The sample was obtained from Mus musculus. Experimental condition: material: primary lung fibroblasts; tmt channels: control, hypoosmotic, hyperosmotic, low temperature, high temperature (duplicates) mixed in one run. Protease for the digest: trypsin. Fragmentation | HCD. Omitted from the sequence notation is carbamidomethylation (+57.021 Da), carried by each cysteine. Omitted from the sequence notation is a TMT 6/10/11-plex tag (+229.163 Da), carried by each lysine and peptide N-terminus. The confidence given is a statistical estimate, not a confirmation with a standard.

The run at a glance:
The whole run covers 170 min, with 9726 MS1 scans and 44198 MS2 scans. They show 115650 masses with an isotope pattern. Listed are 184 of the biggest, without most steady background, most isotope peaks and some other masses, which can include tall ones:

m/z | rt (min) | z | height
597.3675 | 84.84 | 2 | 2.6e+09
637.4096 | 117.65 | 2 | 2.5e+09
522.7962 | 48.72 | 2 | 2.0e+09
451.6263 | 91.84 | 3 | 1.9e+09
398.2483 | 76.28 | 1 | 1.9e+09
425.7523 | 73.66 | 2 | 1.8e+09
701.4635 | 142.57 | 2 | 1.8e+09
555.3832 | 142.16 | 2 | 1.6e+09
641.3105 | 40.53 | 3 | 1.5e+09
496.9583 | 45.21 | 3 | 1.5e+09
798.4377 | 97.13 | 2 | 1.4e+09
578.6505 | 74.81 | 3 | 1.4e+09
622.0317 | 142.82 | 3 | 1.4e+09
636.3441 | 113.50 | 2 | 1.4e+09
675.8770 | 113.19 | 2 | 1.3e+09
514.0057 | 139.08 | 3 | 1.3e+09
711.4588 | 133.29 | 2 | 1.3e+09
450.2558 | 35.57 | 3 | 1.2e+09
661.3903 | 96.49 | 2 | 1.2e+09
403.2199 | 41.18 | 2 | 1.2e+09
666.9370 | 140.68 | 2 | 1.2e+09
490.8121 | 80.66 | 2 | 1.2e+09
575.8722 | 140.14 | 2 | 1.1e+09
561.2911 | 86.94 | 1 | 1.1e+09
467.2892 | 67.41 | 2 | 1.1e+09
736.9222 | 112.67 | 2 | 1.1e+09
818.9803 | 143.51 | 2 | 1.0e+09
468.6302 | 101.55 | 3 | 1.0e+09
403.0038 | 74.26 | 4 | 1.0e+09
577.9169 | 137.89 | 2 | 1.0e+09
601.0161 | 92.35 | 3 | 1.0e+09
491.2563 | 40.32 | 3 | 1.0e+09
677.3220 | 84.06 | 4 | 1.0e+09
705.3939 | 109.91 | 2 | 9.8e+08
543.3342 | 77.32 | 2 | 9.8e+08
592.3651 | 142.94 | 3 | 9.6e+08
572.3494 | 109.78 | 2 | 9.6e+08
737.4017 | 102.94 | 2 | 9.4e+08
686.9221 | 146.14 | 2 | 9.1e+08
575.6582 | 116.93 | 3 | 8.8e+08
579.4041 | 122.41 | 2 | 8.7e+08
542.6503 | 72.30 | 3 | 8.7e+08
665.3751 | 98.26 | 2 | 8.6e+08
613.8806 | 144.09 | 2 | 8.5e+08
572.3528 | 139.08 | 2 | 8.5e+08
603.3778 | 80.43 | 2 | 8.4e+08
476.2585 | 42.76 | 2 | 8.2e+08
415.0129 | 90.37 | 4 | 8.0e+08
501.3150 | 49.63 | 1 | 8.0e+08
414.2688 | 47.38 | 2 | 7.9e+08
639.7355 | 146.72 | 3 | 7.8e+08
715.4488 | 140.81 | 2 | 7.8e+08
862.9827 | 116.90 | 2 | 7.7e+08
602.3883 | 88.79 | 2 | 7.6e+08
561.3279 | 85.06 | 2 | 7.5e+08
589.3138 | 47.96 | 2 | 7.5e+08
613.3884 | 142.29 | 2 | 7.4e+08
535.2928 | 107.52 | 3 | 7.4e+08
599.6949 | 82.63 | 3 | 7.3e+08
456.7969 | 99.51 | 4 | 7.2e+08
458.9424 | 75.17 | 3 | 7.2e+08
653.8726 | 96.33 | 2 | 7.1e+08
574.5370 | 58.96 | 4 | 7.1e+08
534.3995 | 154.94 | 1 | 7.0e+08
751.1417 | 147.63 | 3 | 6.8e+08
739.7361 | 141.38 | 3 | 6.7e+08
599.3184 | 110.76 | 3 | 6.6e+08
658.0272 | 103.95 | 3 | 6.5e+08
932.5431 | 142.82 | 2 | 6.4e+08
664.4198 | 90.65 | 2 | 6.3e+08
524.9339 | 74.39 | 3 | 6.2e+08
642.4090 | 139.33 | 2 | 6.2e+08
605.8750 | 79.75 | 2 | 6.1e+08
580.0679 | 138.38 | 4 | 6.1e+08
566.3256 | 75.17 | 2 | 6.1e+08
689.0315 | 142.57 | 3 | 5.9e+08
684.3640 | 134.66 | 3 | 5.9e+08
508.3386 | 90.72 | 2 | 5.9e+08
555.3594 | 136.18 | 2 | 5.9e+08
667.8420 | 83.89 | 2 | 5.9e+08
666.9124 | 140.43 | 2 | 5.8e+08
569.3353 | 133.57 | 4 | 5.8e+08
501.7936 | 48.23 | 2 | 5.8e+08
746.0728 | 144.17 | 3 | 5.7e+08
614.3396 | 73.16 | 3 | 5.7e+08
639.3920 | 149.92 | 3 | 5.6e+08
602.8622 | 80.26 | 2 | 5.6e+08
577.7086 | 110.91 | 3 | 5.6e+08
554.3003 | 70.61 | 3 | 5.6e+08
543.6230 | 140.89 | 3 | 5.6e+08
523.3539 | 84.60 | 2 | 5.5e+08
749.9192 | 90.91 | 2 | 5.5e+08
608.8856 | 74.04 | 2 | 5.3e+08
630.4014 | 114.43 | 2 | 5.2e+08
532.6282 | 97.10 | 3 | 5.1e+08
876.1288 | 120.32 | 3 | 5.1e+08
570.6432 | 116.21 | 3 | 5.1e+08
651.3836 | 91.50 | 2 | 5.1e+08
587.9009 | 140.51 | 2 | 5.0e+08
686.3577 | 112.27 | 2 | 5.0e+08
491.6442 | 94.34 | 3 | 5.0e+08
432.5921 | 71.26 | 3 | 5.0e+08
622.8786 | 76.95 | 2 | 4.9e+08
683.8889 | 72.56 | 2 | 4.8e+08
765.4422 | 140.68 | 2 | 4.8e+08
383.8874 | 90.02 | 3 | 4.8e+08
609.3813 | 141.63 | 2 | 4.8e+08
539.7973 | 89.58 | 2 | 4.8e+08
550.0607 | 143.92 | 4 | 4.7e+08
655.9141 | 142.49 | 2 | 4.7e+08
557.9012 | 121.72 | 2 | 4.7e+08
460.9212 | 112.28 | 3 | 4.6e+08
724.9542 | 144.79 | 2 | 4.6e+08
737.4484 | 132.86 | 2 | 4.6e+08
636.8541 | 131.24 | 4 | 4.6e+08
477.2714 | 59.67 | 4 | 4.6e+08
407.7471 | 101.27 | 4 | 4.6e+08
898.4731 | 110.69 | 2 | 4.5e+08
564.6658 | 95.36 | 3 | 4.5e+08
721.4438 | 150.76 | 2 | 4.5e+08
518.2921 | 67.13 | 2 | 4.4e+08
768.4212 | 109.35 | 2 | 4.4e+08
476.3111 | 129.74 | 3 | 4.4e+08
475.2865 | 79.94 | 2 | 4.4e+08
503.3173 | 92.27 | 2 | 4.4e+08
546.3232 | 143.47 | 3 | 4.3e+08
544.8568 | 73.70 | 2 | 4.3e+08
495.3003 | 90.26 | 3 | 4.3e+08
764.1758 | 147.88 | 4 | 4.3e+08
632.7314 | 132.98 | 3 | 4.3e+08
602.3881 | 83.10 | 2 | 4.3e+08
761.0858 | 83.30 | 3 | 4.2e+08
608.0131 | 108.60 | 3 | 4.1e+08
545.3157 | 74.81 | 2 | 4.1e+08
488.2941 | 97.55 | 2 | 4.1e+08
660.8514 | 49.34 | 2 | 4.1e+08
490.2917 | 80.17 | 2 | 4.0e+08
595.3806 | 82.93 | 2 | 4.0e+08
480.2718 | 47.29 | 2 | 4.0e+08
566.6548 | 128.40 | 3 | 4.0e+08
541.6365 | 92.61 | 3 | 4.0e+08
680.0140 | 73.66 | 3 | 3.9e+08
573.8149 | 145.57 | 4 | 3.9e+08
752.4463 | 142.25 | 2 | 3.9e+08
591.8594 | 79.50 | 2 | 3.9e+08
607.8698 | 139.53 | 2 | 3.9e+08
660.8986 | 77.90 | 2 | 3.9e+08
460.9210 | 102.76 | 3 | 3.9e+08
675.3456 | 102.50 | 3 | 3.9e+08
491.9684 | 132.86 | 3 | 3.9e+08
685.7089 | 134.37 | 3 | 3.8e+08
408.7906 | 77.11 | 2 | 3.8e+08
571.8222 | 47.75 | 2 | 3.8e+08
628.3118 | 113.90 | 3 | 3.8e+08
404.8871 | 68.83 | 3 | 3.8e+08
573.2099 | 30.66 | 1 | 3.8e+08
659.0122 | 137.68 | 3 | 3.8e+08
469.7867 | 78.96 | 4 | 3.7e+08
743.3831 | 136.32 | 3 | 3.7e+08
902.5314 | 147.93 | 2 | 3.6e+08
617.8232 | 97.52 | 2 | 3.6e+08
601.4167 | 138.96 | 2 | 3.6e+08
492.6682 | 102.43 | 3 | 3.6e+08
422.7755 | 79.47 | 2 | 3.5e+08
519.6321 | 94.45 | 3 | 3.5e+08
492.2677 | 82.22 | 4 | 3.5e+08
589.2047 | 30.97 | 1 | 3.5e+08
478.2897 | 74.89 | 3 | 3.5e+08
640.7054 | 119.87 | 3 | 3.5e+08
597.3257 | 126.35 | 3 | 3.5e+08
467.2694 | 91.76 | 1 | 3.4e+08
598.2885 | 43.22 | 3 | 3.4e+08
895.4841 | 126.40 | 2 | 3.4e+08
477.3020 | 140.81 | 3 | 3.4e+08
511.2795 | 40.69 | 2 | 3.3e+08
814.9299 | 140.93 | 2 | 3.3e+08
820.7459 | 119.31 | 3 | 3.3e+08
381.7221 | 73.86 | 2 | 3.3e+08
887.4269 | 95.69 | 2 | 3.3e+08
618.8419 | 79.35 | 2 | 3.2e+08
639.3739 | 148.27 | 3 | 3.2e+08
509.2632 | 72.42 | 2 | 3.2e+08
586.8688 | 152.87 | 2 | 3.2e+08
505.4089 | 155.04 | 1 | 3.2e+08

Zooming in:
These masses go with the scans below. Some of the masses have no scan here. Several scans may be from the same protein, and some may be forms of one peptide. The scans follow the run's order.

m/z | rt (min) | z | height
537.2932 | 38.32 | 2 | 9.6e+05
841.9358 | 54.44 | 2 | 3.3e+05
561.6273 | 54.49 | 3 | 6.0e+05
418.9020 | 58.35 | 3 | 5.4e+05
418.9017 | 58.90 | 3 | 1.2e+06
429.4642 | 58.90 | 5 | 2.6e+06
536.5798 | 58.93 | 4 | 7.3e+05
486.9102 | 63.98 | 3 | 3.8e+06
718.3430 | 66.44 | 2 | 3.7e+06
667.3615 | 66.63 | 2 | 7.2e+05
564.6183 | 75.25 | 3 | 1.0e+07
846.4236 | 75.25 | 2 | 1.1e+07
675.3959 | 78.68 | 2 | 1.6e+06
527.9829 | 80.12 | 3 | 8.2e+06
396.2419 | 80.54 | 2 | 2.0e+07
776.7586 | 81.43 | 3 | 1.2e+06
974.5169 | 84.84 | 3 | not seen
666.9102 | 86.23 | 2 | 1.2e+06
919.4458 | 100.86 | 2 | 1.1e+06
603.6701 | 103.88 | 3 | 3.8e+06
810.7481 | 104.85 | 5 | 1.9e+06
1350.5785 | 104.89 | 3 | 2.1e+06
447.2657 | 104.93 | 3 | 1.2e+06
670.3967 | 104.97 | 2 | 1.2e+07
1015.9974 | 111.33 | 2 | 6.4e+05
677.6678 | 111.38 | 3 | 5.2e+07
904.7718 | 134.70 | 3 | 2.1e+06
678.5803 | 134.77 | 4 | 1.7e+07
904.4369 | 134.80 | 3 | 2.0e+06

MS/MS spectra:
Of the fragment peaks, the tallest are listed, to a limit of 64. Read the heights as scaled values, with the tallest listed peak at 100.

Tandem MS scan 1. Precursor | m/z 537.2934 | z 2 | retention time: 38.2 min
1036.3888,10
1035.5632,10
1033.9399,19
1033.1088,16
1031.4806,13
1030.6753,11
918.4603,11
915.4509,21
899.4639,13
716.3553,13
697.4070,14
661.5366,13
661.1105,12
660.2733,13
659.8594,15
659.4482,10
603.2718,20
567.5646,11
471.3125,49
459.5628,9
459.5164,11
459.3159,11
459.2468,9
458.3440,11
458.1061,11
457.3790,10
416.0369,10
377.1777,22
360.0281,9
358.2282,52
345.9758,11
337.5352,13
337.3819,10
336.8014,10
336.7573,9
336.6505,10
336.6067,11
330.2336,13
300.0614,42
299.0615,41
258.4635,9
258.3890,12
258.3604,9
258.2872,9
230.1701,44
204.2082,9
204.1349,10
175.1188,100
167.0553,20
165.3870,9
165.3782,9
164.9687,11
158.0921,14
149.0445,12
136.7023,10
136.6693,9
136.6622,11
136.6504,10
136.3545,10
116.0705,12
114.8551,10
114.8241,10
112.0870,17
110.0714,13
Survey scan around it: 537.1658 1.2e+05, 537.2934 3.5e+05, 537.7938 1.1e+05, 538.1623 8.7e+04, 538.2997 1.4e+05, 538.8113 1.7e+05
Ranked matches:
1. QLPESDR | fairly confident, 85%
2. another sequence or form | doubtful, 15%
Source protein: Transmembrane protein 126A (Tmem126a, Q9D8Y1)
Peak assignments:
y1+: 175.1188
y3+: 377.1777
y5+: 603.2718
y6+: 716.3553
b1+: 358.2282
b2+: 471.3125
b4+: 697.4070
b6+: 899.4639
y1-NH3+: 158.0921
a1+: 330.2336
R-NH3 immonium: 112.0870
intact tag: 230.1701

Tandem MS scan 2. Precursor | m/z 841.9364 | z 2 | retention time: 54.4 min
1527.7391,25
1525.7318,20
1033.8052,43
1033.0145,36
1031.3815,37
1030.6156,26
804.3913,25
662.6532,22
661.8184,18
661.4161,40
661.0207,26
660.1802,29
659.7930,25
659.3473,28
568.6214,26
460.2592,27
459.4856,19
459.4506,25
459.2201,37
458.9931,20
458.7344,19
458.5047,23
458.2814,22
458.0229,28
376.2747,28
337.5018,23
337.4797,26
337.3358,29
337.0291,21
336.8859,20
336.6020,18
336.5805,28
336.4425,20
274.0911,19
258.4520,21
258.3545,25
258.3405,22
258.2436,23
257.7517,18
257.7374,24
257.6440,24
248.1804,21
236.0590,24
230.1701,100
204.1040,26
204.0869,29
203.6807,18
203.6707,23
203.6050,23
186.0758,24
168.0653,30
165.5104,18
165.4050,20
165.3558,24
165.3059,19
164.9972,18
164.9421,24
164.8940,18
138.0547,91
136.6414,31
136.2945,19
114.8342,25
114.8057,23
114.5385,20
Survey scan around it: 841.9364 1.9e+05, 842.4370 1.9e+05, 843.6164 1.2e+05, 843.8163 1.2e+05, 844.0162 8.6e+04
Ranked matches:
1. TEQESLCTEK | fairly confident, 90%
Source protein: Nuclear autoantigenic sperm protein (Nasp, Q99MD9)
Peak assignments:
y1+: 376.2747
b2+: 460.2592
b5+: 804.3913
intact tag: 230.1701

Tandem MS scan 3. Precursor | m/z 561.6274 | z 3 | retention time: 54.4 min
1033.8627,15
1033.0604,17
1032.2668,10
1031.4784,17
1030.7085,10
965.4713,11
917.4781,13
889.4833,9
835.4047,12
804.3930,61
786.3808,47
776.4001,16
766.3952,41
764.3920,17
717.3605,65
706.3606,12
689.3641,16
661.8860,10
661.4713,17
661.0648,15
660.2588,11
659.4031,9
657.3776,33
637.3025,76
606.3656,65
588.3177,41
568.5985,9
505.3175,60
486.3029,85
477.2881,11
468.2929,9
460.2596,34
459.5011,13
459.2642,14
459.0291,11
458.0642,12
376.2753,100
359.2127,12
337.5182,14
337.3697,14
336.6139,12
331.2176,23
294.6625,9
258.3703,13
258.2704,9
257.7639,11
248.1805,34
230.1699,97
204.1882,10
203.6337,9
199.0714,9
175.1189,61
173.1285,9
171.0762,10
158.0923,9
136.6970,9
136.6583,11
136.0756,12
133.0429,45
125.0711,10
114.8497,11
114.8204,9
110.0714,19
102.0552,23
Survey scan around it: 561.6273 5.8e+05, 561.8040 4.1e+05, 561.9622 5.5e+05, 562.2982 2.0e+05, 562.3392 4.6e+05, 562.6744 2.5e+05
The same neutral mass as scan 2, at another charge and at about the same time. Shared peaks include that scan's b2+, b5+ and y1+.
Ranked matches:
1. TEQESLCTEK | confident, 99%
Source protein: Nuclear autoantigenic sperm protein (Nasp, Q99MD9)
Peak assignments:
y1+: 376.2753
y2+: 505.3175
y3+: 606.3656
y4+: 766.3952
b1+: 331.2176
b2+: 460.2596
b3+: 588.3177
b4+: 717.3605
b5+: 804.3930
b6+: 917.4781
b5-H2O+: 786.3808
a4+: 689.3641
a5+: 776.4001
a6+: 889.4833
E immonium: 102.0552
C(cam) immonium: 133.0429
intact tag: 230.1699

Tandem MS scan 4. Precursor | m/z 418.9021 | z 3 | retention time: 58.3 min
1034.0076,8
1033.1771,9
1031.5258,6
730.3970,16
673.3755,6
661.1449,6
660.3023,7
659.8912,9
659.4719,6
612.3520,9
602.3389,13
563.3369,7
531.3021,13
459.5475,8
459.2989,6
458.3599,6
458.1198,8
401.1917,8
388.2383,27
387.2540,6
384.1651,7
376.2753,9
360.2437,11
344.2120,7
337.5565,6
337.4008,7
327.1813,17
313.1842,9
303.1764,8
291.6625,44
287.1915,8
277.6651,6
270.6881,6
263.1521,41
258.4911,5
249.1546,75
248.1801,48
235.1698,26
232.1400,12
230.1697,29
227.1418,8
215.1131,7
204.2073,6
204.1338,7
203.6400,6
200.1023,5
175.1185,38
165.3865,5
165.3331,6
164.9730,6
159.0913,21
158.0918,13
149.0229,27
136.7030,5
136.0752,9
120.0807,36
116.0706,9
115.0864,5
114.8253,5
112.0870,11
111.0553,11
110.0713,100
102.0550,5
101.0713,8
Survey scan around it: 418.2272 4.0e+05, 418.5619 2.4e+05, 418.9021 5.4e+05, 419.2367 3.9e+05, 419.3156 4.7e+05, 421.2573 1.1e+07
Ranked matches:
1. GTHGAALWGR | confident, 99%
Source protein: Nephronectin (Npnt, Q91V88)
Peak assignments:
y1+: 175.1185
y2+: 232.1400
y4+: 531.3021
y5+: 602.3389
y6+: 673.3755
y7+: 730.3970
b1+: 287.1915
b2+: 388.2383
b3++: 263.1521
b4++: 291.6625
b5++: 327.1813
y1-NH3+: 158.0918
y2-NH3+: 215.1131
y3-NH3+: 401.1917
a2+: 360.2437
GAA internal: 200.1023
GAAL internal: 313.1842
H immonium: 110.0713
R-NH3 immonium: 112.0870
W immonium: 159.0913
intact tag: 230.1697

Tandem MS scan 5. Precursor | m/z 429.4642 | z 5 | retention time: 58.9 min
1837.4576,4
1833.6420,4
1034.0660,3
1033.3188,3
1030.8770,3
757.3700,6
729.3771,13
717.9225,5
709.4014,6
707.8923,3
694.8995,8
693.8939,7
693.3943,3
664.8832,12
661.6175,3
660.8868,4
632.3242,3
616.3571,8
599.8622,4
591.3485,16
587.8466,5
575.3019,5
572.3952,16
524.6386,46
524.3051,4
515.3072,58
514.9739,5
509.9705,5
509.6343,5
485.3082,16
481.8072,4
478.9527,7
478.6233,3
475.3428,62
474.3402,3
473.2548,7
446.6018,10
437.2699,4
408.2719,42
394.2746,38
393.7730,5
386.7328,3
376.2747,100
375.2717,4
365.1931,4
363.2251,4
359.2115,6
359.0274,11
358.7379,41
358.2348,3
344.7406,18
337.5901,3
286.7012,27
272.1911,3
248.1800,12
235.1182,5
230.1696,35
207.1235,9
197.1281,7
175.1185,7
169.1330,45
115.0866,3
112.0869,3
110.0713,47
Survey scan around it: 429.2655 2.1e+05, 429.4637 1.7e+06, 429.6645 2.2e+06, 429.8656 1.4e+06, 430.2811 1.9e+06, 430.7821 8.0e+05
Ranked matches:
1. EKVPGPDRPHPVK | confident, 99%
Source protein: Scaffold attachment factor B2 (Safb2, Q80YR5)
Peak assignments:
y1+: 376.2747
y2+: 475.3428
y3+: 572.3952
y3++: 286.7012
y6++: 481.8072
y8++: 587.8466
y9++: 616.3571
y10++: 664.8832
b1+: 359.2115
b2++: 358.7379
b3++: 408.2719
b5++: 485.3082
b7++: 591.3485
b8+++: 446.6018
b9++: 717.9225
b9+++: 478.9527
b10+++: 524.6386
b8-NH3++: 660.8868
VP-CO internal: 169.1330
VP internal: 197.1281
PH-CO internal: 207.1235
PH internal: 235.1182
H immonium: 110.0713
R-NH3 immonium: 112.0869
intact tag: 230.1696

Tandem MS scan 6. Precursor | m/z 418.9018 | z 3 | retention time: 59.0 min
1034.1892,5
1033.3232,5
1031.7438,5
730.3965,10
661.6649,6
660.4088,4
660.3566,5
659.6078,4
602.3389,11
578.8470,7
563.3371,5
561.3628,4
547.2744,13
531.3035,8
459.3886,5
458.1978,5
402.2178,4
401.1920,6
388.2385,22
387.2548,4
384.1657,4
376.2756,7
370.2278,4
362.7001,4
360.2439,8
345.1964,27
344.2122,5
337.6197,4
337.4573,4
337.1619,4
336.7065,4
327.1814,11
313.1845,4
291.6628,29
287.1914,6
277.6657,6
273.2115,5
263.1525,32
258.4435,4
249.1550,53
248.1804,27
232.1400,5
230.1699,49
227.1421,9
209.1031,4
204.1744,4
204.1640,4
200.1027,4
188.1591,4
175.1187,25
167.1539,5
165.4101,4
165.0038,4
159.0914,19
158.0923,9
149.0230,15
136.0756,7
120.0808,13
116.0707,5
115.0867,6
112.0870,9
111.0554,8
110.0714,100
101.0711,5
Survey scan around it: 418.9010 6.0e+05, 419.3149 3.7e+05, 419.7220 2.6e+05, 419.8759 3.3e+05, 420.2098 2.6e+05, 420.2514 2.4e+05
Same precursor as scan 4. Recurring here: that scan's b3++, b4++, b5++, y1+, y2+, y4+, y5+ and y7+.
Ranked matches:
1. GTHGAALWGR | confident, 99%
Source protein: Nephronectin (Npnt, Q91V88)
Peak assignments:
y1+: 175.1187
y2+: 232.1400
y4+: 531.3035
y5+: 602.3389
y7+: 730.3965
b1+: 287.1914
b2+: 388.2385
b3++: 263.1525
b4++: 291.6628
b5++: 327.1814
b6++: 362.7001
y1-NH3+: 158.0923
y3-NH3+: 401.1920
b2-H2O+: 370.2278
a2+: 360.2439
GAA internal: 200.1027
GAAL internal: 313.1845
HGAA internal: 337.1619
H immonium: 110.0714
R-NH3 immonium: 112.0870
W immonium: 159.0914
intact tag: 230.1699

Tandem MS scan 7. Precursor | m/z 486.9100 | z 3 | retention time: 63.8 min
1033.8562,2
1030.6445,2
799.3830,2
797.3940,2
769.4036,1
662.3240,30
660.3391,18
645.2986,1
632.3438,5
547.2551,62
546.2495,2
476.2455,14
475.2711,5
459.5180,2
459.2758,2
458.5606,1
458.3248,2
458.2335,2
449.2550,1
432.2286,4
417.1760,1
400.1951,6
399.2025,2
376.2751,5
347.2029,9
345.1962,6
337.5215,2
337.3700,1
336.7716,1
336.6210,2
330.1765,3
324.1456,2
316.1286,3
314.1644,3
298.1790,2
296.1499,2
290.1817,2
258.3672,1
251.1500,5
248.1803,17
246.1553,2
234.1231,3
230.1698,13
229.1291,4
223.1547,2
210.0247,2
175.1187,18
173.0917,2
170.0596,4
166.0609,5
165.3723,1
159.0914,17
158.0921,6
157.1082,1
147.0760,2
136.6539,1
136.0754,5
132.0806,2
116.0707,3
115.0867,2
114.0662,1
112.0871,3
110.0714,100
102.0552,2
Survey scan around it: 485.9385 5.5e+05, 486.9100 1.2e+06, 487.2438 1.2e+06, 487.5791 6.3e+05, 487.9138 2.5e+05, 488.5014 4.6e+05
Ranked matches:
1. DSDLHWETAR | confident, 99%
Source protein: Nephronectin (Npnt, Q91V88)
Peak assignments:
y1+: 175.1187
y2+: 246.1553
y3+: 347.2029
y4+: 476.2455
y5+: 662.3240
y6+: 799.3830
y6++: 400.1951
b1+: 345.1962
b2+: 432.2286
b3+: 547.2551
b4+: 660.3391
b5+: 797.3940
b5++: 399.2025
y1-H2O+: 157.1082
y1-NH3+: 158.0921
y2-NH3+: 229.1291
y3-NH3+: 330.1765
y4-H2O+: 458.2335
y5-NH3+: 645.2986
a4+: 632.3438
a5+: 769.4036
TA internal: 173.0917
LH-CO internal: 223.1547
LH internal: 251.1500
HW-CO internal: 296.1499
WE internal: 316.1286
HW internal: 324.1456
WET internal: 417.1760
E immonium: 102.0552
H immonium: 110.0714
R-NH3 immonium: 112.0871
W immonium: 159.0914
intact tag: 230.1698

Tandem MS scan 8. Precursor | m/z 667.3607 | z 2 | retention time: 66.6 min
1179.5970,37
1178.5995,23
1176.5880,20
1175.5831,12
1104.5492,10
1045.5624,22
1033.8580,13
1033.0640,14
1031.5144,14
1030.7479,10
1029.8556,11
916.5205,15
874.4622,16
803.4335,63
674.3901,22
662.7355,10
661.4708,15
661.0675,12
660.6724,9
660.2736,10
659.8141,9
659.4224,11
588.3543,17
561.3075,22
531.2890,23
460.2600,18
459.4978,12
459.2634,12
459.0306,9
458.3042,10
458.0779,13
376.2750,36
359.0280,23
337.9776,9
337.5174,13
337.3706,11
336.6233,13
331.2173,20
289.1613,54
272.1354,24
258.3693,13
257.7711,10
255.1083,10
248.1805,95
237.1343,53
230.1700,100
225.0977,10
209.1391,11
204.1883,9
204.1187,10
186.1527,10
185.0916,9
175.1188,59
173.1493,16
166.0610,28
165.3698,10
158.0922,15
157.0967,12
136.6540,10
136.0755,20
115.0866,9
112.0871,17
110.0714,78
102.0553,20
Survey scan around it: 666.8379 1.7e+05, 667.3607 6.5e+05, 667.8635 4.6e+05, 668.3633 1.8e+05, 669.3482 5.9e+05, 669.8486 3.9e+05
Ranked matches:
1. TETLELENR | confident, 99%
Source protein: Kinesin-like protein (Kifc5b, E9PUA5)
Peak assignments:
y1+: 175.1188
y2+: 289.1613
y4+: 531.2890
y7+: 874.4622
b1+: 331.2173
b2+: 460.2600
b3+: 561.3075
b4+: 674.3901
b5+: 803.4335
b6+: 916.5205
b7+: 1045.5624
y1-NH3+: 158.0922
y2-NH3+: 272.1354
E immonium: 102.0553
R-NH3 immonium: 112.0871
intact tag: 230.1700

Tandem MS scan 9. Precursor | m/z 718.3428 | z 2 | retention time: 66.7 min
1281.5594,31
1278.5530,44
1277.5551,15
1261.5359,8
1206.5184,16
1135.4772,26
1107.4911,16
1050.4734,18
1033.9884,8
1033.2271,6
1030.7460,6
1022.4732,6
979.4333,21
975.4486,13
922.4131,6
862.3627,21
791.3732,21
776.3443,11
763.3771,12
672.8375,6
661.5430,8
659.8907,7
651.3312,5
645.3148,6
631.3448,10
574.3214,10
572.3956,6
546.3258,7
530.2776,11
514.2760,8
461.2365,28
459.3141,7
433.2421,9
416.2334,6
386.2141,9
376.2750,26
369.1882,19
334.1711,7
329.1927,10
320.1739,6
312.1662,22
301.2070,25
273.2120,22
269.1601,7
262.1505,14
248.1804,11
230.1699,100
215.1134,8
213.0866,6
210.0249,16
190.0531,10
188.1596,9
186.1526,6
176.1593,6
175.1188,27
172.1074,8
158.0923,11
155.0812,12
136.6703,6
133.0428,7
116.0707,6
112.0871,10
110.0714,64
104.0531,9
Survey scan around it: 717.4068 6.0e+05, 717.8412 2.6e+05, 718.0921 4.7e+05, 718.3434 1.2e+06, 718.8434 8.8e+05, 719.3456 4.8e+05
Ranked matches:
1. ACLGCMGAGPGR | confident, 99%
Source protein: Protein disulfide isomerase Creld1 (Creld1, Q91XD7)
Peak assignments:
y1+: 175.1188
y3+: 329.1927
y4+: 386.2141
y6+: 514.2760
y7+: 645.3148
y9+: 862.3627
y10+: 975.4486
y11+: 1135.4772
b1+: 301.2070
b2+: 461.2365
b3+: 574.3214
b4+: 631.3448
b5+: 791.3732
b6+: 922.4131
b7+: 979.4333
b8+: 1050.4734
b9+: 1107.4911
y1-NH3+: 158.0923
y2-NH3+: 215.1134
y3-NH3+: 312.1662
y4-NH3+: 369.1882
a1+: 273.2120
a2+: 433.2421
a3+: 546.3258
a5+: 763.3771
a8+: 1022.4732
GP internal: 155.0812
M immonium: 104.0531
R-NH3 immonium: 112.0871
C(cam) immonium: 133.0428
intact tag: 230.1699

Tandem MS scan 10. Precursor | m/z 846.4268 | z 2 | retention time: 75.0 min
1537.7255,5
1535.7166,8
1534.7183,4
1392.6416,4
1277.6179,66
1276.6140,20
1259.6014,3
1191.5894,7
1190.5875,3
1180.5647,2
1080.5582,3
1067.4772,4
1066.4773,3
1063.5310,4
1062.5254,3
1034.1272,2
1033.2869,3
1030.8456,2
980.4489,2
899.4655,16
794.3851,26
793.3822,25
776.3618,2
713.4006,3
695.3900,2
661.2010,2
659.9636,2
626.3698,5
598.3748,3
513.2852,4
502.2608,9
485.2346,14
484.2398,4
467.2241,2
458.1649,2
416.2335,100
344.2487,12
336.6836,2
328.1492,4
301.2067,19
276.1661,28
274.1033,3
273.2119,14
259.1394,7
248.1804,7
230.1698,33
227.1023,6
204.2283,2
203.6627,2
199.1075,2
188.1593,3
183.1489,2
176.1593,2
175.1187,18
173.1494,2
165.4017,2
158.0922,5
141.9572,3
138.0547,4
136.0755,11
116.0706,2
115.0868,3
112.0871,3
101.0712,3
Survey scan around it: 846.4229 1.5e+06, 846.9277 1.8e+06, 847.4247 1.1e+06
Ranked matches:
1. ADPLSADYQPETR | confident, 99%
Source protein: Heparan-alpha-glucosaminide N-acetyltransferase (Hgsnat, Q3UDW8)
Peak assignments:
y1+: 175.1187
y2+: 276.1661
y4+: 502.2608
y6+: 793.3822
y9+: 1066.4773
y11+: 1276.6140
b1+: 301.2067
b2+: 416.2335
b3+: 513.2852
b4+: 626.3698
b5+: 713.4006
b7+: 899.4655
b8+: 1062.5254
b9+: 1190.5875
y1-NH3+: 158.0922
y2-NH3+: 259.1394
y4-NH3+: 485.2346
y6-NH3+: 776.3618
b5-H2O+: 695.3900
a1+: 273.2119
a4+: 598.3748
PE-CO internal: 199.1075
PE internal: 227.1023
SAD internal: 274.1033
PET internal: 328.1492
PLSAD internal: 484.2398
Q immonium: 101.0712
R-NH3 immonium: 112.0871
Y immonium: 136.0755
intact tag: 230.1698
y9+ 13C: 1067.4772

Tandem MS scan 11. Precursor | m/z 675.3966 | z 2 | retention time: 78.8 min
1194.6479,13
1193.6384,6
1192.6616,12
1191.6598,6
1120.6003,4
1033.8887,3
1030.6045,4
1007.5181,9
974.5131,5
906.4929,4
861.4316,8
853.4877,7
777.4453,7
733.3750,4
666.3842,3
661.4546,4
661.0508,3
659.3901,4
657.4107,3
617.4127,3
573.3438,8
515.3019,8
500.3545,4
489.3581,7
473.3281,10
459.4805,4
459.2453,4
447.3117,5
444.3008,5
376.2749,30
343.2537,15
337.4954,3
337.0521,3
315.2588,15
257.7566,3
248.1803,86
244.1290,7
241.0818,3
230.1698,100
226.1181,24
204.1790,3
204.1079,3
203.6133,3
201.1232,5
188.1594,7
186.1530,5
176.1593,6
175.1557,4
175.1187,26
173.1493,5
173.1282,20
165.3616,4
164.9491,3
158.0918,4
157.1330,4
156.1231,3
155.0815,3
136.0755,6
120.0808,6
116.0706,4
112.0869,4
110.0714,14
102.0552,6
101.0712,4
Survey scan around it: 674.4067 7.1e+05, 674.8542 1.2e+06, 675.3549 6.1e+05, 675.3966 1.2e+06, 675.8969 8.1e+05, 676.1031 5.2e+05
Ranked matches:
1. LTECQLK | confident, 99%
Source protein: Double-stranded RNA-specific adenosine deaminase (Adar, Q99MU3)
Peak assignments:
y1+: 376.2749
y2+: 489.3581
y3+: 617.4127
y4+: 777.4453
y5+: 906.4929
b1+: 343.2537
b2+: 444.3008
b3+: 573.3438
b4+: 733.3750
b5+: 861.4316
b6+: 974.5131
a1+: 315.2588
p-H2O++: 666.3842
Q immonium: 101.0712
E immonium: 102.0552
intact tag: 230.1698

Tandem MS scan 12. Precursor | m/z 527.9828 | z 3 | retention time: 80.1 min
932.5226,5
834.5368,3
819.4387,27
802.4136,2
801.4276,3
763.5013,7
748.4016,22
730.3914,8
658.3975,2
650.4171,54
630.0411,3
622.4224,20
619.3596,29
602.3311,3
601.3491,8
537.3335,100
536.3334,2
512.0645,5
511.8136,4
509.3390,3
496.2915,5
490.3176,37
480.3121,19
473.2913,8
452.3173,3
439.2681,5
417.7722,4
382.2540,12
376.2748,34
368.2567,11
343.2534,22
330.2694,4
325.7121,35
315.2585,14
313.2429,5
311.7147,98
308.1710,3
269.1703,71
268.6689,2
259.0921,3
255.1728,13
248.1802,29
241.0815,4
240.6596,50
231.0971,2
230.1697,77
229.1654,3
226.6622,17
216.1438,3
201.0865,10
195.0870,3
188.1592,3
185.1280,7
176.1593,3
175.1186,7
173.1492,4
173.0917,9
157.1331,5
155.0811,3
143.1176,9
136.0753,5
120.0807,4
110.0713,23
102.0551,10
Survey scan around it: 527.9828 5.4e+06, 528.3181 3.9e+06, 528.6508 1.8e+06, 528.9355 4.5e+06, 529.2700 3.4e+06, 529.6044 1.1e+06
Ranked matches:
1. IHGIIAEENK | confident, 99%
Source protein: TBC1 domain family member 9B (Tbc1d9b, Q5SVR0)
Peak assignments:
y1+: 376.2748
y2+: 490.3176
y3+: 619.3596
y4+: 748.4016
y5+: 819.4387
y6+: 932.5226
b1+: 343.2534
b2+: 480.3121
b2++: 240.6596
b3+: 537.3335
b3++: 269.1703
b4+: 650.4171
b4++: 325.7121
b5+: 763.5013
b5++: 382.2540
b6+: 834.5368
b6++: 417.7722
y2-NH3+: 473.2913
y3-H2O+: 601.3491
y3-NH3+: 602.3311
y4-H2O+: 730.3914
y5-H2O+: 801.4276
y5-NH3+: 802.4136
a1+: 315.2585
a2+: 452.3173
a3+: 509.3390
a4+: 622.4224
IA-CO internal: 157.1331
AE-CO internal: 173.0917
IA internal: 185.1280
HG internal: 195.0870
AE internal: 201.0865
EE-CO internal: 231.0971
EE-H2O internal: 241.0815
EE internal: 259.0921
HGI internal: 308.1710
E immonium: 102.0551
H immonium: 110.0713
intact tag: 230.1697

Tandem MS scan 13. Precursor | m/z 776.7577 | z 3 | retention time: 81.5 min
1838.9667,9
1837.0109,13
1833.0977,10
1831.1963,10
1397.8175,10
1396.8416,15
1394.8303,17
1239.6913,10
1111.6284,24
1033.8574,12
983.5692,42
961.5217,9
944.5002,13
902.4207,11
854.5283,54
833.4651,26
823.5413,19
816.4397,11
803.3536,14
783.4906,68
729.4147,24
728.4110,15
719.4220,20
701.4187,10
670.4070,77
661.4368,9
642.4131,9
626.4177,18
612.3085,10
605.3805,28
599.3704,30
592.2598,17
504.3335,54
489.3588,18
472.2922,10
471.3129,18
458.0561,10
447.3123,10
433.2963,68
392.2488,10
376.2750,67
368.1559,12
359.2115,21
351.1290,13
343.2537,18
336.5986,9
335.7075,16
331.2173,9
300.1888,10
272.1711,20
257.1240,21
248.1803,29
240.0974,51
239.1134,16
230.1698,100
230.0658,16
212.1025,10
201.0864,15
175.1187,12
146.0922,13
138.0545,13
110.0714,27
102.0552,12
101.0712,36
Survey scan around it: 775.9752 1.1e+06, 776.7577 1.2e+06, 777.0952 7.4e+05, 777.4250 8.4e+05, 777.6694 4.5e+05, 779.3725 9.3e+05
Ranked matches:
1. LQQALAEQQQQNNTAGK | confident, 99%
Source protein: Mediator of RNA polymerase II transcription subunit 31 (Med31, Q9CXU1)
Peak assignments:
y1+: 376.2750
y2+: 433.2963
y3+: 504.3335
y4+: 605.3805
y5+: 719.4220
y6+: 833.4651
y7+: 961.5217
b1+: 343.2537
b2+: 471.3129
b3+: 599.3704
b4+: 670.4070
b5+: 783.4906
b6+: 854.5283
b7+: 983.5692
b8+: 1111.6284
b9+: 1239.6913
y5-H2O+: 701.4187
y6-NH3+: 816.4397
y7-NH3+: 944.5002
a4+: 642.4131
AE internal: 201.0864
QQ internal: 257.1240
Q immonium: 101.0712
E immonium: 102.0552
intact tag: 230.1698

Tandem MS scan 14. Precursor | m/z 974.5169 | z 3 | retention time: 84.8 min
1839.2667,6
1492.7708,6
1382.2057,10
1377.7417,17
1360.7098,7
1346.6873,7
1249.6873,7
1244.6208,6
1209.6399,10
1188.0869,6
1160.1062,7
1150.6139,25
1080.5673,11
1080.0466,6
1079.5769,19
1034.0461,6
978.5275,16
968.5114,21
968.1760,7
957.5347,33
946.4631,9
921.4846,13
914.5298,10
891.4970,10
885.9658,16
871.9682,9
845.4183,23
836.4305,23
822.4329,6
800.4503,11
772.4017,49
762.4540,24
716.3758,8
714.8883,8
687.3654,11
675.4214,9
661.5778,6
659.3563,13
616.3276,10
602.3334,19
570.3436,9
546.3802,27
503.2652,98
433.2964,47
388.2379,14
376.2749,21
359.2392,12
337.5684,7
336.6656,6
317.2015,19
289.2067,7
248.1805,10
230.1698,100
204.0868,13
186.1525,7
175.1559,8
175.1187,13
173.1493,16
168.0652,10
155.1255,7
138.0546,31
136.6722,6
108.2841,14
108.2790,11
Ranked matches:
1. SADVGGEEPKDQVATSESELGK picked at isotope +1 | confident, 99%
Source protein: Nuclear autoantigenic sperm protein (Nasp, Q99MD9)
Peak assignments:
y1+: 376.2749
y2+: 433.2964
y3+: 546.3802
y4+: 675.4214
y5+: 762.4540
y6+: 891.4970
y7+: 978.5275
y8+: 1079.5769
y9+: 1150.6139
y10+: 1249.6873
y11+: 1377.7417
y12+: 1492.7708
y18++: 1160.1062
y19++: 1209.6399
b1+: 317.2015
b2+: 388.2379
b3+: 503.2652
b4+: 602.3334
b5+: 659.3563
b6+: 716.3758
b7+: 845.4183
b10++: 714.8883
b11++: 772.4017
b12++: 836.4305
b13++: 885.9658
b14++: 921.4846
b17++: 1080.0466
b19++: 1188.0869
b20++: 1244.6208
y11-NH3+: 1360.7098
a1+: 289.2067
p-H2O+++: 968.1760
p-NH3+++: 968.5114
PKD internal: 570.3436
intact tag: 230.1698

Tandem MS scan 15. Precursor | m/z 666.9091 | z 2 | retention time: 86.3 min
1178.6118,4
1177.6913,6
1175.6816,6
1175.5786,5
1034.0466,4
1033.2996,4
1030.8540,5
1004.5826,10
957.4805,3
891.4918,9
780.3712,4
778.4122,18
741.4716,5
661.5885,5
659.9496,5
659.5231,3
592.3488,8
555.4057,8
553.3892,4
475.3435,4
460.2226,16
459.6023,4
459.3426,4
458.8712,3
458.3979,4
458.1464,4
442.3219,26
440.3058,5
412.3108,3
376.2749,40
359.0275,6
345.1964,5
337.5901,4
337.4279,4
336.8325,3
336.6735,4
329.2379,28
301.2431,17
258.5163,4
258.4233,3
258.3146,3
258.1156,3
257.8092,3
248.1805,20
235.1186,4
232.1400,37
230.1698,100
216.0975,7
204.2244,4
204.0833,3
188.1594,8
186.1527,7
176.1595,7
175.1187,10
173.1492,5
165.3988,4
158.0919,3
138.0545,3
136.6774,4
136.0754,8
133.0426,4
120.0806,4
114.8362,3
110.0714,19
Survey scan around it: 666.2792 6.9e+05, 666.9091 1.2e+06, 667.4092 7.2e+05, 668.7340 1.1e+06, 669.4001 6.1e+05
Ranked matches:
1. VLIGESEK | confident, 99%
Source protein: Double-stranded RNA-specific adenosine deaminase (Adar, Q99MU3)
Peak assignments:
y1+: 376.2749
y3+: 592.3488
y5+: 778.4122
y6+: 891.4918
y7+: 1004.5826
b1+: 329.2379
b2+: 442.3219
b3+: 555.4057
b5+: 741.4716
a1+: 301.2431
intact tag: 230.1698

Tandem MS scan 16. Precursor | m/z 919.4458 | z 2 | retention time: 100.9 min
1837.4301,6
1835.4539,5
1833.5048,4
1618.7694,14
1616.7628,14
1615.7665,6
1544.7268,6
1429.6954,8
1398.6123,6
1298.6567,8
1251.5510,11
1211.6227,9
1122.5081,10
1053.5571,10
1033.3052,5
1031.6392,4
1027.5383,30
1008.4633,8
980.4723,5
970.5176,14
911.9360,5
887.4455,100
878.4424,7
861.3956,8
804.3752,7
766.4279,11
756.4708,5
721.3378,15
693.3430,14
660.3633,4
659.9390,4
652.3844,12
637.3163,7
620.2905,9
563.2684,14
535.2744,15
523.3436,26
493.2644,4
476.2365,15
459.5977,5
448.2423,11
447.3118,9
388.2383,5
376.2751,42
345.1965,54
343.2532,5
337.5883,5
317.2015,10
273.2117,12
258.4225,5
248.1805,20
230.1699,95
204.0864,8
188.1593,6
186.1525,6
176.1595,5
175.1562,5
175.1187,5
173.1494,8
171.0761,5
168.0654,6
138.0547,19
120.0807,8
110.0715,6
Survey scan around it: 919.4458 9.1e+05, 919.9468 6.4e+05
Ranked matches:
1. DMSGTM(+15.99)GFNEFK | confident, 99%
Source protein: Sorcin (Sri, Q6P069)
Peak assignments:
y1+: 376.2751
y2+: 523.3436
y3+: 652.3844
y4+: 766.4279
y6+: 970.5176
b1+: 345.1965
b2+: 476.2365
b3+: 563.2684
b4+: 620.2905
b5+: 721.3378
y7-CH4SO+: 1053.5571
y9-CH4SO+: 1211.6227
y10-CH4SO+: 1298.6567
y11-CH4SO+: 1429.6954
b6-CH4SO+: 804.3752
b7-CH4SO+: 861.3956
b8-CH4SO+: 1008.4633
b9-CH4SO+: 1122.5081
b10-CH4SO+: 1251.5510
b11-CH4SO+: 1398.6123
a1+: 317.2015
a2+: 448.2423
a3+: 535.2744
a5+: 693.3430
p-CH4SO++: 887.4455
F immonium: 120.0807
intact tag: 230.1699

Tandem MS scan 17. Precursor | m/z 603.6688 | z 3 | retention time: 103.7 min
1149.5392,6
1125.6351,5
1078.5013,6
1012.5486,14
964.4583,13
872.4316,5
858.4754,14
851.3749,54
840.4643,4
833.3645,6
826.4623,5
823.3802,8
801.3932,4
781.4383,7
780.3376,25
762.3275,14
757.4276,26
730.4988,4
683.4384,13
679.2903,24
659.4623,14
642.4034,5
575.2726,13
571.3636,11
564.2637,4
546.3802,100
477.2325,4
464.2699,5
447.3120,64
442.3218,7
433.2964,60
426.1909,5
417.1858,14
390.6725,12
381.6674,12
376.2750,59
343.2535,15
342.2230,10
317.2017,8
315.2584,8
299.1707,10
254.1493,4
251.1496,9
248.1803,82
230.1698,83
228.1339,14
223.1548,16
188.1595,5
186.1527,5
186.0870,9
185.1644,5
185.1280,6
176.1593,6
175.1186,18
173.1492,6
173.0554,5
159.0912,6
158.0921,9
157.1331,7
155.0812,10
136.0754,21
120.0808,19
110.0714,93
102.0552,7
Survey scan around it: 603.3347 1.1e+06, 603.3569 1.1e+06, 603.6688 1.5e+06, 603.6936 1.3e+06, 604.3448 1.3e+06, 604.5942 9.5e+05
Ranked matches:
1. SCSDTALNAIVAK picked at isotope +1 | confident, 99%
Source protein: Cerebellar degeneration-related protein 2-like (Cdr2l, A2A6T1)
Peak assignments:
y1+: 376.2750
y2+: 447.3120
y3+: 546.3802
y4+: 659.4623
y5+: 730.4988
b1+: 317.2017
b2+: 477.2325
b3+: 564.2637
b4+: 679.2903
b5+: 780.3376
b6+: 851.3749
b7+: 964.4583
b8+: 1078.5013
b9+: 1149.5392
b5-H2O+: 762.3275
b6-H2O+: 833.3645
a6+: 823.3802
ALN internal: 299.1707
intact tag: 230.1698

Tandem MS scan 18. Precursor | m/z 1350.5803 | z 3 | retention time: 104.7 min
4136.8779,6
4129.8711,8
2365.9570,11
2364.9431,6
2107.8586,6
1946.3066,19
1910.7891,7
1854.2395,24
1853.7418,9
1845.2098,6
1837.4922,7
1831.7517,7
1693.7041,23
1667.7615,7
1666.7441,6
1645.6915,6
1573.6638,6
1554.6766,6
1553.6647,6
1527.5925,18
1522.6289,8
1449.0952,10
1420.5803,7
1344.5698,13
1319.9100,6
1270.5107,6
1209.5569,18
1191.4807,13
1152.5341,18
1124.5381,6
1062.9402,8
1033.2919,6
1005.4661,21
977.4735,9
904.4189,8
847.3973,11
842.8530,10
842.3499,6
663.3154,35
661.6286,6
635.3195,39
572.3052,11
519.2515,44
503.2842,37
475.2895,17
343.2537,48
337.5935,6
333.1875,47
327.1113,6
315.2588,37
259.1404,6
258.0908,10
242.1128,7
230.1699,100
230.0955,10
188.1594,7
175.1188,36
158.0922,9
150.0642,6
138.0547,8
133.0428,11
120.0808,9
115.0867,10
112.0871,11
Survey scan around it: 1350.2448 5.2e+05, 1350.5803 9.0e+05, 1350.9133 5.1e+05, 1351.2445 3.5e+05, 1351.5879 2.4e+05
Ranked matches:
1. LCCPSGTFGPSCLPCPGGTERPCGGYGQCEGEGTR picked at isotope +2 | confident, 99%
Source protein: Protein disulfide isomerase Creld1 (Creld1, Q91XD7)
Peak assignments:
y1+: 175.1188
y3+: 333.1875
y5+: 519.2515
y12+: 1270.5107
y14+: 1527.5925
y15++: 842.3499
y20++: 1062.9402
y22++: 1191.4807
b1+: 343.2537
b2+: 503.2842
b3+: 663.3154
b5+: 847.3973
b6+: 904.4189
b7+: 1005.4661
b8+: 1152.5341
b9+: 1209.5569
b12+: 1553.6647
b13+: 1666.7441
y1-NH3+: 158.0922
y2-NH3+: 259.1404
y20-NH3+: 2107.8586
y22-NH3+: 2364.9431
a1+: 315.2588
a2+: 475.2895
a3+: 635.3195
a7+: 977.4735
a8+: 1124.5381
CP-CO internal: 230.0955
PSG internal: 242.1128
CP internal: 258.0908
R-NH3 immonium: 112.0871
F immonium: 120.0808
C(cam) immonium: 133.0428
intact tag: 230.1699
y15++ 13C: 842.8530
b12+ 13C: 1554.6766
b13+ 13C: 1667.7615
y22-NH3+ 13C: 2365.9570

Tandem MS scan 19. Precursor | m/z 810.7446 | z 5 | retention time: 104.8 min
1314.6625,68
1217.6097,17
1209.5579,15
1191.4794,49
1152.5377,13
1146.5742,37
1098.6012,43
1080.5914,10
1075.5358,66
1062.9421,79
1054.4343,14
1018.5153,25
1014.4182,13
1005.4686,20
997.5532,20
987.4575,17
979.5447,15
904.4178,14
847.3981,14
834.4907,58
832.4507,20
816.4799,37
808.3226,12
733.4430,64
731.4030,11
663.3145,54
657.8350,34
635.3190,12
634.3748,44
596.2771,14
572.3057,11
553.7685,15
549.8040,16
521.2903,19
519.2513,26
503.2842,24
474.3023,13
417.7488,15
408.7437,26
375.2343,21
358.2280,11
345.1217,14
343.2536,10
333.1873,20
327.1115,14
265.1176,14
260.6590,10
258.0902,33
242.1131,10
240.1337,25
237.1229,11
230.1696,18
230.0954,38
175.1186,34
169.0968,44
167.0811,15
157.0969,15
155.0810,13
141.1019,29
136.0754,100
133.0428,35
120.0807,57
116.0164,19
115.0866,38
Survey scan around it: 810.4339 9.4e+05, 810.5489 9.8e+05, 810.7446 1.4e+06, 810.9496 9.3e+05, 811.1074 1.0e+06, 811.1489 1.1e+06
Ranked matches:
1. LCCPSGTFGPSCLPCPGGTERPCGGYGQCEGEGTR picked at isotope +2 | fairly confident, 90%
Source protein: Protein disulfide isomerase Creld1 (Creld1, Q91XD7)
Peak assignments:
y1+: 175.1186
y3+: 333.1873
y5+: 519.2513
y7+: 808.3226
y19++: 1014.4182
y20++: 1062.9421
y22++: 1191.4794
b1+: 343.2536
b2+: 503.2842
b3+: 663.3145
b5+: 847.3981
b6+: 904.4178
b7+: 1005.4686
b8+: 1152.5377
b9+: 1209.5579
y20-NH3++: 1054.4343
b7-H2O+: 987.4575
a3+: 635.3190
PSG internal: 242.1131
CPS-H2O internal: 327.1115
CPS internal: 345.1217
F immonium: 120.0807
C(cam) immonium: 133.0428
Y immonium: 136.0754
intact tag: 230.1696

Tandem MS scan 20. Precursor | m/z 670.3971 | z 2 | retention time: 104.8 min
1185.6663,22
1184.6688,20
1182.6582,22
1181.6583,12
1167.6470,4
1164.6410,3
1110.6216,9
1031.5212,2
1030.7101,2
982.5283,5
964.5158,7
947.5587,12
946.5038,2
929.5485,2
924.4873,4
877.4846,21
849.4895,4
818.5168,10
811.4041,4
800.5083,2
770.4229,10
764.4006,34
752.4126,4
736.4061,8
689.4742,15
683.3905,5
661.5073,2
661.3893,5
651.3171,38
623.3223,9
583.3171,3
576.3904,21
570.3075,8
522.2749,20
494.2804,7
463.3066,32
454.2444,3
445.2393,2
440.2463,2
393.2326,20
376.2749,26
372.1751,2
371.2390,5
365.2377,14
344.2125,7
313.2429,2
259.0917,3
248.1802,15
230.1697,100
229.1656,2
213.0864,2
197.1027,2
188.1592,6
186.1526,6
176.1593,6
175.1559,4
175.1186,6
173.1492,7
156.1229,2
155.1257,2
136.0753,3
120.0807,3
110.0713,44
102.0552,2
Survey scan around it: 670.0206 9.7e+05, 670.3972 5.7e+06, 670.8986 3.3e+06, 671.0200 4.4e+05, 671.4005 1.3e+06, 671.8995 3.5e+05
Ranked matches:
1. YEELLSK | confident, 99%
Source protein: Cerebellar degeneration-related protein 2-like (Cdr2l, A2A6T1)
Peak assignments:
y1+: 376.2749
y2+: 463.3066
y3+: 576.3904
y4+: 689.4742
y5+: 818.5168
y6+: 947.5587
b1+: 393.2326
b2+: 522.2749
b3+: 651.3171
b4+: 764.4006
b5+: 877.4846
b6+: 964.5158
y5-H2O+: 800.5083
y6-H2O+: 929.5485
b6-H2O+: 946.5038
a1+: 365.2377
a2+: 494.2804
a3+: 623.3223
a4+: 736.4061
a5+: 849.4895
p-H2O++: 661.3893
EE internal: 259.0917
EEL internal: 372.1751
E immonium: 102.0552
Y immonium: 136.0753
intact tag: 230.1697

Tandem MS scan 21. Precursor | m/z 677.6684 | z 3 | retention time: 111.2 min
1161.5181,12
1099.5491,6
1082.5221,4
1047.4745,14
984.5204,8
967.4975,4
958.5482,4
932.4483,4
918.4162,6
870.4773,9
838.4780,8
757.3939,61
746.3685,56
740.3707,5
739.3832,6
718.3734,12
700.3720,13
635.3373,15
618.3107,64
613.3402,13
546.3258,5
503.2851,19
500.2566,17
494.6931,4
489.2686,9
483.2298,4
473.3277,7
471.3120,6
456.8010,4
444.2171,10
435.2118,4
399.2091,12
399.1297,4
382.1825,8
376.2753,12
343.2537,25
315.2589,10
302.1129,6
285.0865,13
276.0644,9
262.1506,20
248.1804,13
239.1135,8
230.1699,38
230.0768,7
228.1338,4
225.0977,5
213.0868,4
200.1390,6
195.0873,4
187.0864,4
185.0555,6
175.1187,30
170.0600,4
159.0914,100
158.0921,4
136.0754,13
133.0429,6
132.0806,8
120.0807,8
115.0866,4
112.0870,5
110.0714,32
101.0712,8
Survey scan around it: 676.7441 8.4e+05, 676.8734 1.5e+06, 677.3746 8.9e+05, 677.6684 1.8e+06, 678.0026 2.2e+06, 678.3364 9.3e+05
Ranked matches:
1. ICDQWDNLGSLTHSR | confident, 99%
Source protein: Alpha-actinin-4 (Actn4, P57780)
Peak assignments:
y1+: 175.1187
y2+: 262.1506
y3+: 399.2091
y4+: 500.2566
y5+: 613.3402
y6+: 700.3720
y7+: 757.3939
y8+: 870.4773
y9+: 984.5204
y10+: 1099.5491
b1+: 343.2537
b2+: 503.2851
b3+: 618.3107
b4+: 746.3685
b5+: 932.4483
b6+: 1047.4745
b7+: 1161.5181
y1-NH3+: 158.0921
y3-NH3+: 382.1825
y4-NH3+: 483.2298
y7-H2O+: 739.3832
y7-NH3+: 740.3707
y9-NH3+: 967.4975
y10-NH3+: 1082.5221
a1+: 315.2589
a4+: 718.3734
NL-CO internal: 200.1390
HS internal: 225.0977
NL internal: 228.1338
DN internal: 230.0768
TH internal: 239.1135
CD internal: 276.0644
WD internal: 302.1129
Q immonium: 101.0712
H immonium: 110.0714
R-NH3 immonium: 112.0870
C(cam) immonium: 133.0429
W immonium: 159.0914
intact tag: 230.1699

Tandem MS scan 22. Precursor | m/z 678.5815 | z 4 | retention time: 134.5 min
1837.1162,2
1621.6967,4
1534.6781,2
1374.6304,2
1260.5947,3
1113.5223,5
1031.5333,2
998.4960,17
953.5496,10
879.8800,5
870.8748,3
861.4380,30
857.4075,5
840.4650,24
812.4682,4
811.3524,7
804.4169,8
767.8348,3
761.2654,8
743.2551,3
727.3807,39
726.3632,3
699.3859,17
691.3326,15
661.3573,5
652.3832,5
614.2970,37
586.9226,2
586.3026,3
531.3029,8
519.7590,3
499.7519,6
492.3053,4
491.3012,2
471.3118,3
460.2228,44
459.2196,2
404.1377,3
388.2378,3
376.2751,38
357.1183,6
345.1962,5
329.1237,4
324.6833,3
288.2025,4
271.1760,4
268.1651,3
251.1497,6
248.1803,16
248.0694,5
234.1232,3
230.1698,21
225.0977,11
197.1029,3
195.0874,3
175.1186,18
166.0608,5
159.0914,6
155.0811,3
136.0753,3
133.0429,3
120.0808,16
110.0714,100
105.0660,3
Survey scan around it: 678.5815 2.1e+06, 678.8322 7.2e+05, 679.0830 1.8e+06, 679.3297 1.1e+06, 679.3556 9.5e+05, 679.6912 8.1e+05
Ranked matches:
1. DDPGILIHSCNFDHGLCGWIR | confident, 99%
Source protein: Nephronectin (Npnt, Q91V88)
Peak assignments:
y1+: 175.1186
y2+: 288.2025
y4+: 531.3029
y5+: 691.3326
y6+: 804.4169
y7+: 861.4380
y8+: 998.4960
y8++: 499.7519
y9+: 1113.5223
y10+: 1260.5947
y11+: 1374.6304
y12+: 1534.6781
y12++: 767.8348
y13+: 1621.6967
y13++: 811.3524
y14++: 879.8800
y14+++: 586.9226
b1+: 345.1962
b2+: 460.2228
b4+: 614.2970
b5+: 727.3807
b6+: 840.4650
b7+: 953.5496
b11++: 726.3632
b13++: 857.4075
y2-NH3+: 271.1760
y14-H2O++: 870.8748
a4+: 586.3026
a5+: 699.3859
a6+: 812.4682
PG internal: 155.0811
HG internal: 195.0874
HS-CO internal: 197.1029
HS internal: 225.0977
SC internal: 248.0694
IH internal: 251.1497
PGI internal: 268.1651
CGW internal: 404.1377
H immonium: 110.0714
F immonium: 120.0808
C(cam) immonium: 133.0429
W immonium: 159.0914
intact tag: 230.1698

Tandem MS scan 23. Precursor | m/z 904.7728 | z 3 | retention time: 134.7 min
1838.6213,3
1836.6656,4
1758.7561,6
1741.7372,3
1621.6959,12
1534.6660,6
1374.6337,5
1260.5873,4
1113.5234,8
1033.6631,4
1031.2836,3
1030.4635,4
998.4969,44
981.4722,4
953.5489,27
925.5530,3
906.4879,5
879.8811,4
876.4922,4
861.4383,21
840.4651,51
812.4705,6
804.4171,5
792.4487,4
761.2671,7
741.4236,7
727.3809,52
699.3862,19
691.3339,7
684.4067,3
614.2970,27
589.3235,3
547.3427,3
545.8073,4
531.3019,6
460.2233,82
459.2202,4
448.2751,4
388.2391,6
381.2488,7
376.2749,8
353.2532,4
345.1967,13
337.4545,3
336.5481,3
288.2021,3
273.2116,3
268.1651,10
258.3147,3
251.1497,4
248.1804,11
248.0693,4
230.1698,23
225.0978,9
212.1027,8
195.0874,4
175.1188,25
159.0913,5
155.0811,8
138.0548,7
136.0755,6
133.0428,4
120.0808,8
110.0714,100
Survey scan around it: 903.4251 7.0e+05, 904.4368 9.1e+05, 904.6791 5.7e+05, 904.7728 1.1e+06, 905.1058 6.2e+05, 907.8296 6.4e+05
Ranked matches:
1. DDPGILIHSCNFDHGLCGWIR picked at isotope +1 | confident, 99%
Source protein: Nephronectin (Npnt, Q91V88)
Peak assignments:
y1+: 175.1188
y2+: 288.2021
y4+: 531.3019
y5+: 691.3339
y6+: 804.4171
y7+: 861.4383
y8+: 998.4969
y9+: 1113.5234
y10+: 1260.5873
y11+: 1374.6337
y12+: 1534.6660
y13+: 1621.6959
y14+: 1758.7561
y14++: 879.8811
b1+: 345.1967
b2+: 460.2233
b4+: 614.2970
b5+: 727.3809
b6+: 840.4651
b7+: 953.5489
b8++: 545.8073
b9++: 589.3235
y8-NH3+: 981.4722
y14-NH3+: 1741.7372
a5+: 699.3862
a6+: 812.4705
a7+: 925.5530
PG internal: 155.0811
HG internal: 195.0874
HS internal: 225.0978
SC internal: 248.0693
IH internal: 251.1497
PGI internal: 268.1651
PGIL internal: 381.2488
H immonium: 110.0714
F immonium: 120.0808
C(cam) immonium: 133.0428
W immonium: 159.0913
intact tag: 230.1698

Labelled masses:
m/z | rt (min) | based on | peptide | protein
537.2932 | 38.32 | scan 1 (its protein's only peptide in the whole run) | QLPESDR | Tmem126a (rests on one peptide)
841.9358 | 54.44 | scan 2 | TEQESLCTEK | Nasp
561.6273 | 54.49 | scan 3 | TEQESLCTEK | Nasp
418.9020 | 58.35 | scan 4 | GTHGAALWGR | Npnt
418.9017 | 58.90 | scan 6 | GTHGAALWGR | Npnt
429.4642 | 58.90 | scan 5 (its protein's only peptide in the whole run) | EKVPGPDRPHPVK | Safb2 (rests on one peptide)
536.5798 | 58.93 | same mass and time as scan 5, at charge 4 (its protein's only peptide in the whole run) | EKVPGPDRPHPVK | Safb2 (rests on one peptide)
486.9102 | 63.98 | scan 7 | DSDLHWETAR | Npnt
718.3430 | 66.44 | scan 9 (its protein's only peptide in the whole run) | ACLGCMGAGPGR | Creld1 (rests on one peptide)
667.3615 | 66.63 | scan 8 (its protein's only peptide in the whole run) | TETLELENR | Kifc5b (rests on one peptide)
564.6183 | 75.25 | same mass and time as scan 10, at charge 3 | ADPLSADYQPETR | Hgsnat
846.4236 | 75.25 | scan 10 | ADPLSADYQPETR | Hgsnat
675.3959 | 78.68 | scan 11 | LTECQLK | Adar
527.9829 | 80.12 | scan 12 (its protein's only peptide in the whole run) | IHGIIAEENK | Tbc1d9b (rests on one peptide)
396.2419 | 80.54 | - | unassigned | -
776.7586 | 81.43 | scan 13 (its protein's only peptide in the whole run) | LQQALAEQQQQNNTAGK | Med31 (rests on one peptide)
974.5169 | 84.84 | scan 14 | SADVGGEEPKDQVATSESELGK picked at isotope +1 | Nasp
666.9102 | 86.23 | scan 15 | VLIGESEK | Adar
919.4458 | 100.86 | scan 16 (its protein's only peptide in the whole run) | DMSGTM(+15.99)GFNEFK | Sri (rests on one peptide)
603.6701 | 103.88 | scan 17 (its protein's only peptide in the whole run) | SCSDTALNAIVAK picked at isotope +1 | Cdr2l (rests on one peptide)
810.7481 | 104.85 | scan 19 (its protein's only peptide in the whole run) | LCCPSGTFGPSCLPCPGGTERPCGGYGQCEGEGTR picked at isotope +2 | Creld1 (rests on one peptide)
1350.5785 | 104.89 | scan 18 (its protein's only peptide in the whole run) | LCCPSGTFGPSCLPCPGGTERPCGGYGQCEGEGTR picked at isotope +2 | Creld1 (rests on one peptide)
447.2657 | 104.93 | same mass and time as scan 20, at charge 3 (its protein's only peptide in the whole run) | YEELLSK | Cdr2l (rests on one peptide)
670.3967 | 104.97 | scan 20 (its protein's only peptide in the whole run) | YEELLSK | Cdr2l (rests on one peptide)
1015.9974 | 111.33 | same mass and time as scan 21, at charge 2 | ICDQWDNLGSLTHSR | Actn4
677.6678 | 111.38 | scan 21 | ICDQWDNLGSLTHSR | Actn4
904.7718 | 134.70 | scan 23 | DDPGILIHSCNFDHGLCGWIR picked at isotope +1 | Npnt
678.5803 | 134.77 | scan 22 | DDPGILIHSCNFDHGLCGWIR | Npnt
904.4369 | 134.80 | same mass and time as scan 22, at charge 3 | DDPGILIHSCNFDHGLCGWIR | Npnt

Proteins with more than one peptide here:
- Scans 2, 3 and 14: 2 peptides of Nuclear autoantigenic sperm protein (Nasp, Q99MD9). These scans cover residues 230-239 and 304-325 of its 773 residues.
- Scans 4, 6, 7, 22 and 23: 3 peptides of Nephronectin (Npnt, Q91V88). These scans cover residues 413-433, 436-445 and 505-514 of its 561 residues.
- Scans 9, 18 and 19: 2 peptides of Protein disulfide isomerase Creld1 (Creld1, Q91XD7). These scans cover residues 141-175 and 277-288 of its 420 residues.
- Scans 11 and 15: 2 peptides of Double-stranded RNA-specific adenosine deaminase (Adar, Q99MU3). These scans cover residues 449-455 and 740-747 of its 1178 residues.
- Scans 17 and 20: 2 peptides of Cerebellar degeneration-related protein 2-like (Cdr2l, A2A6T1). These scans cover residues 316-328 and 367-373 of its 465 residues.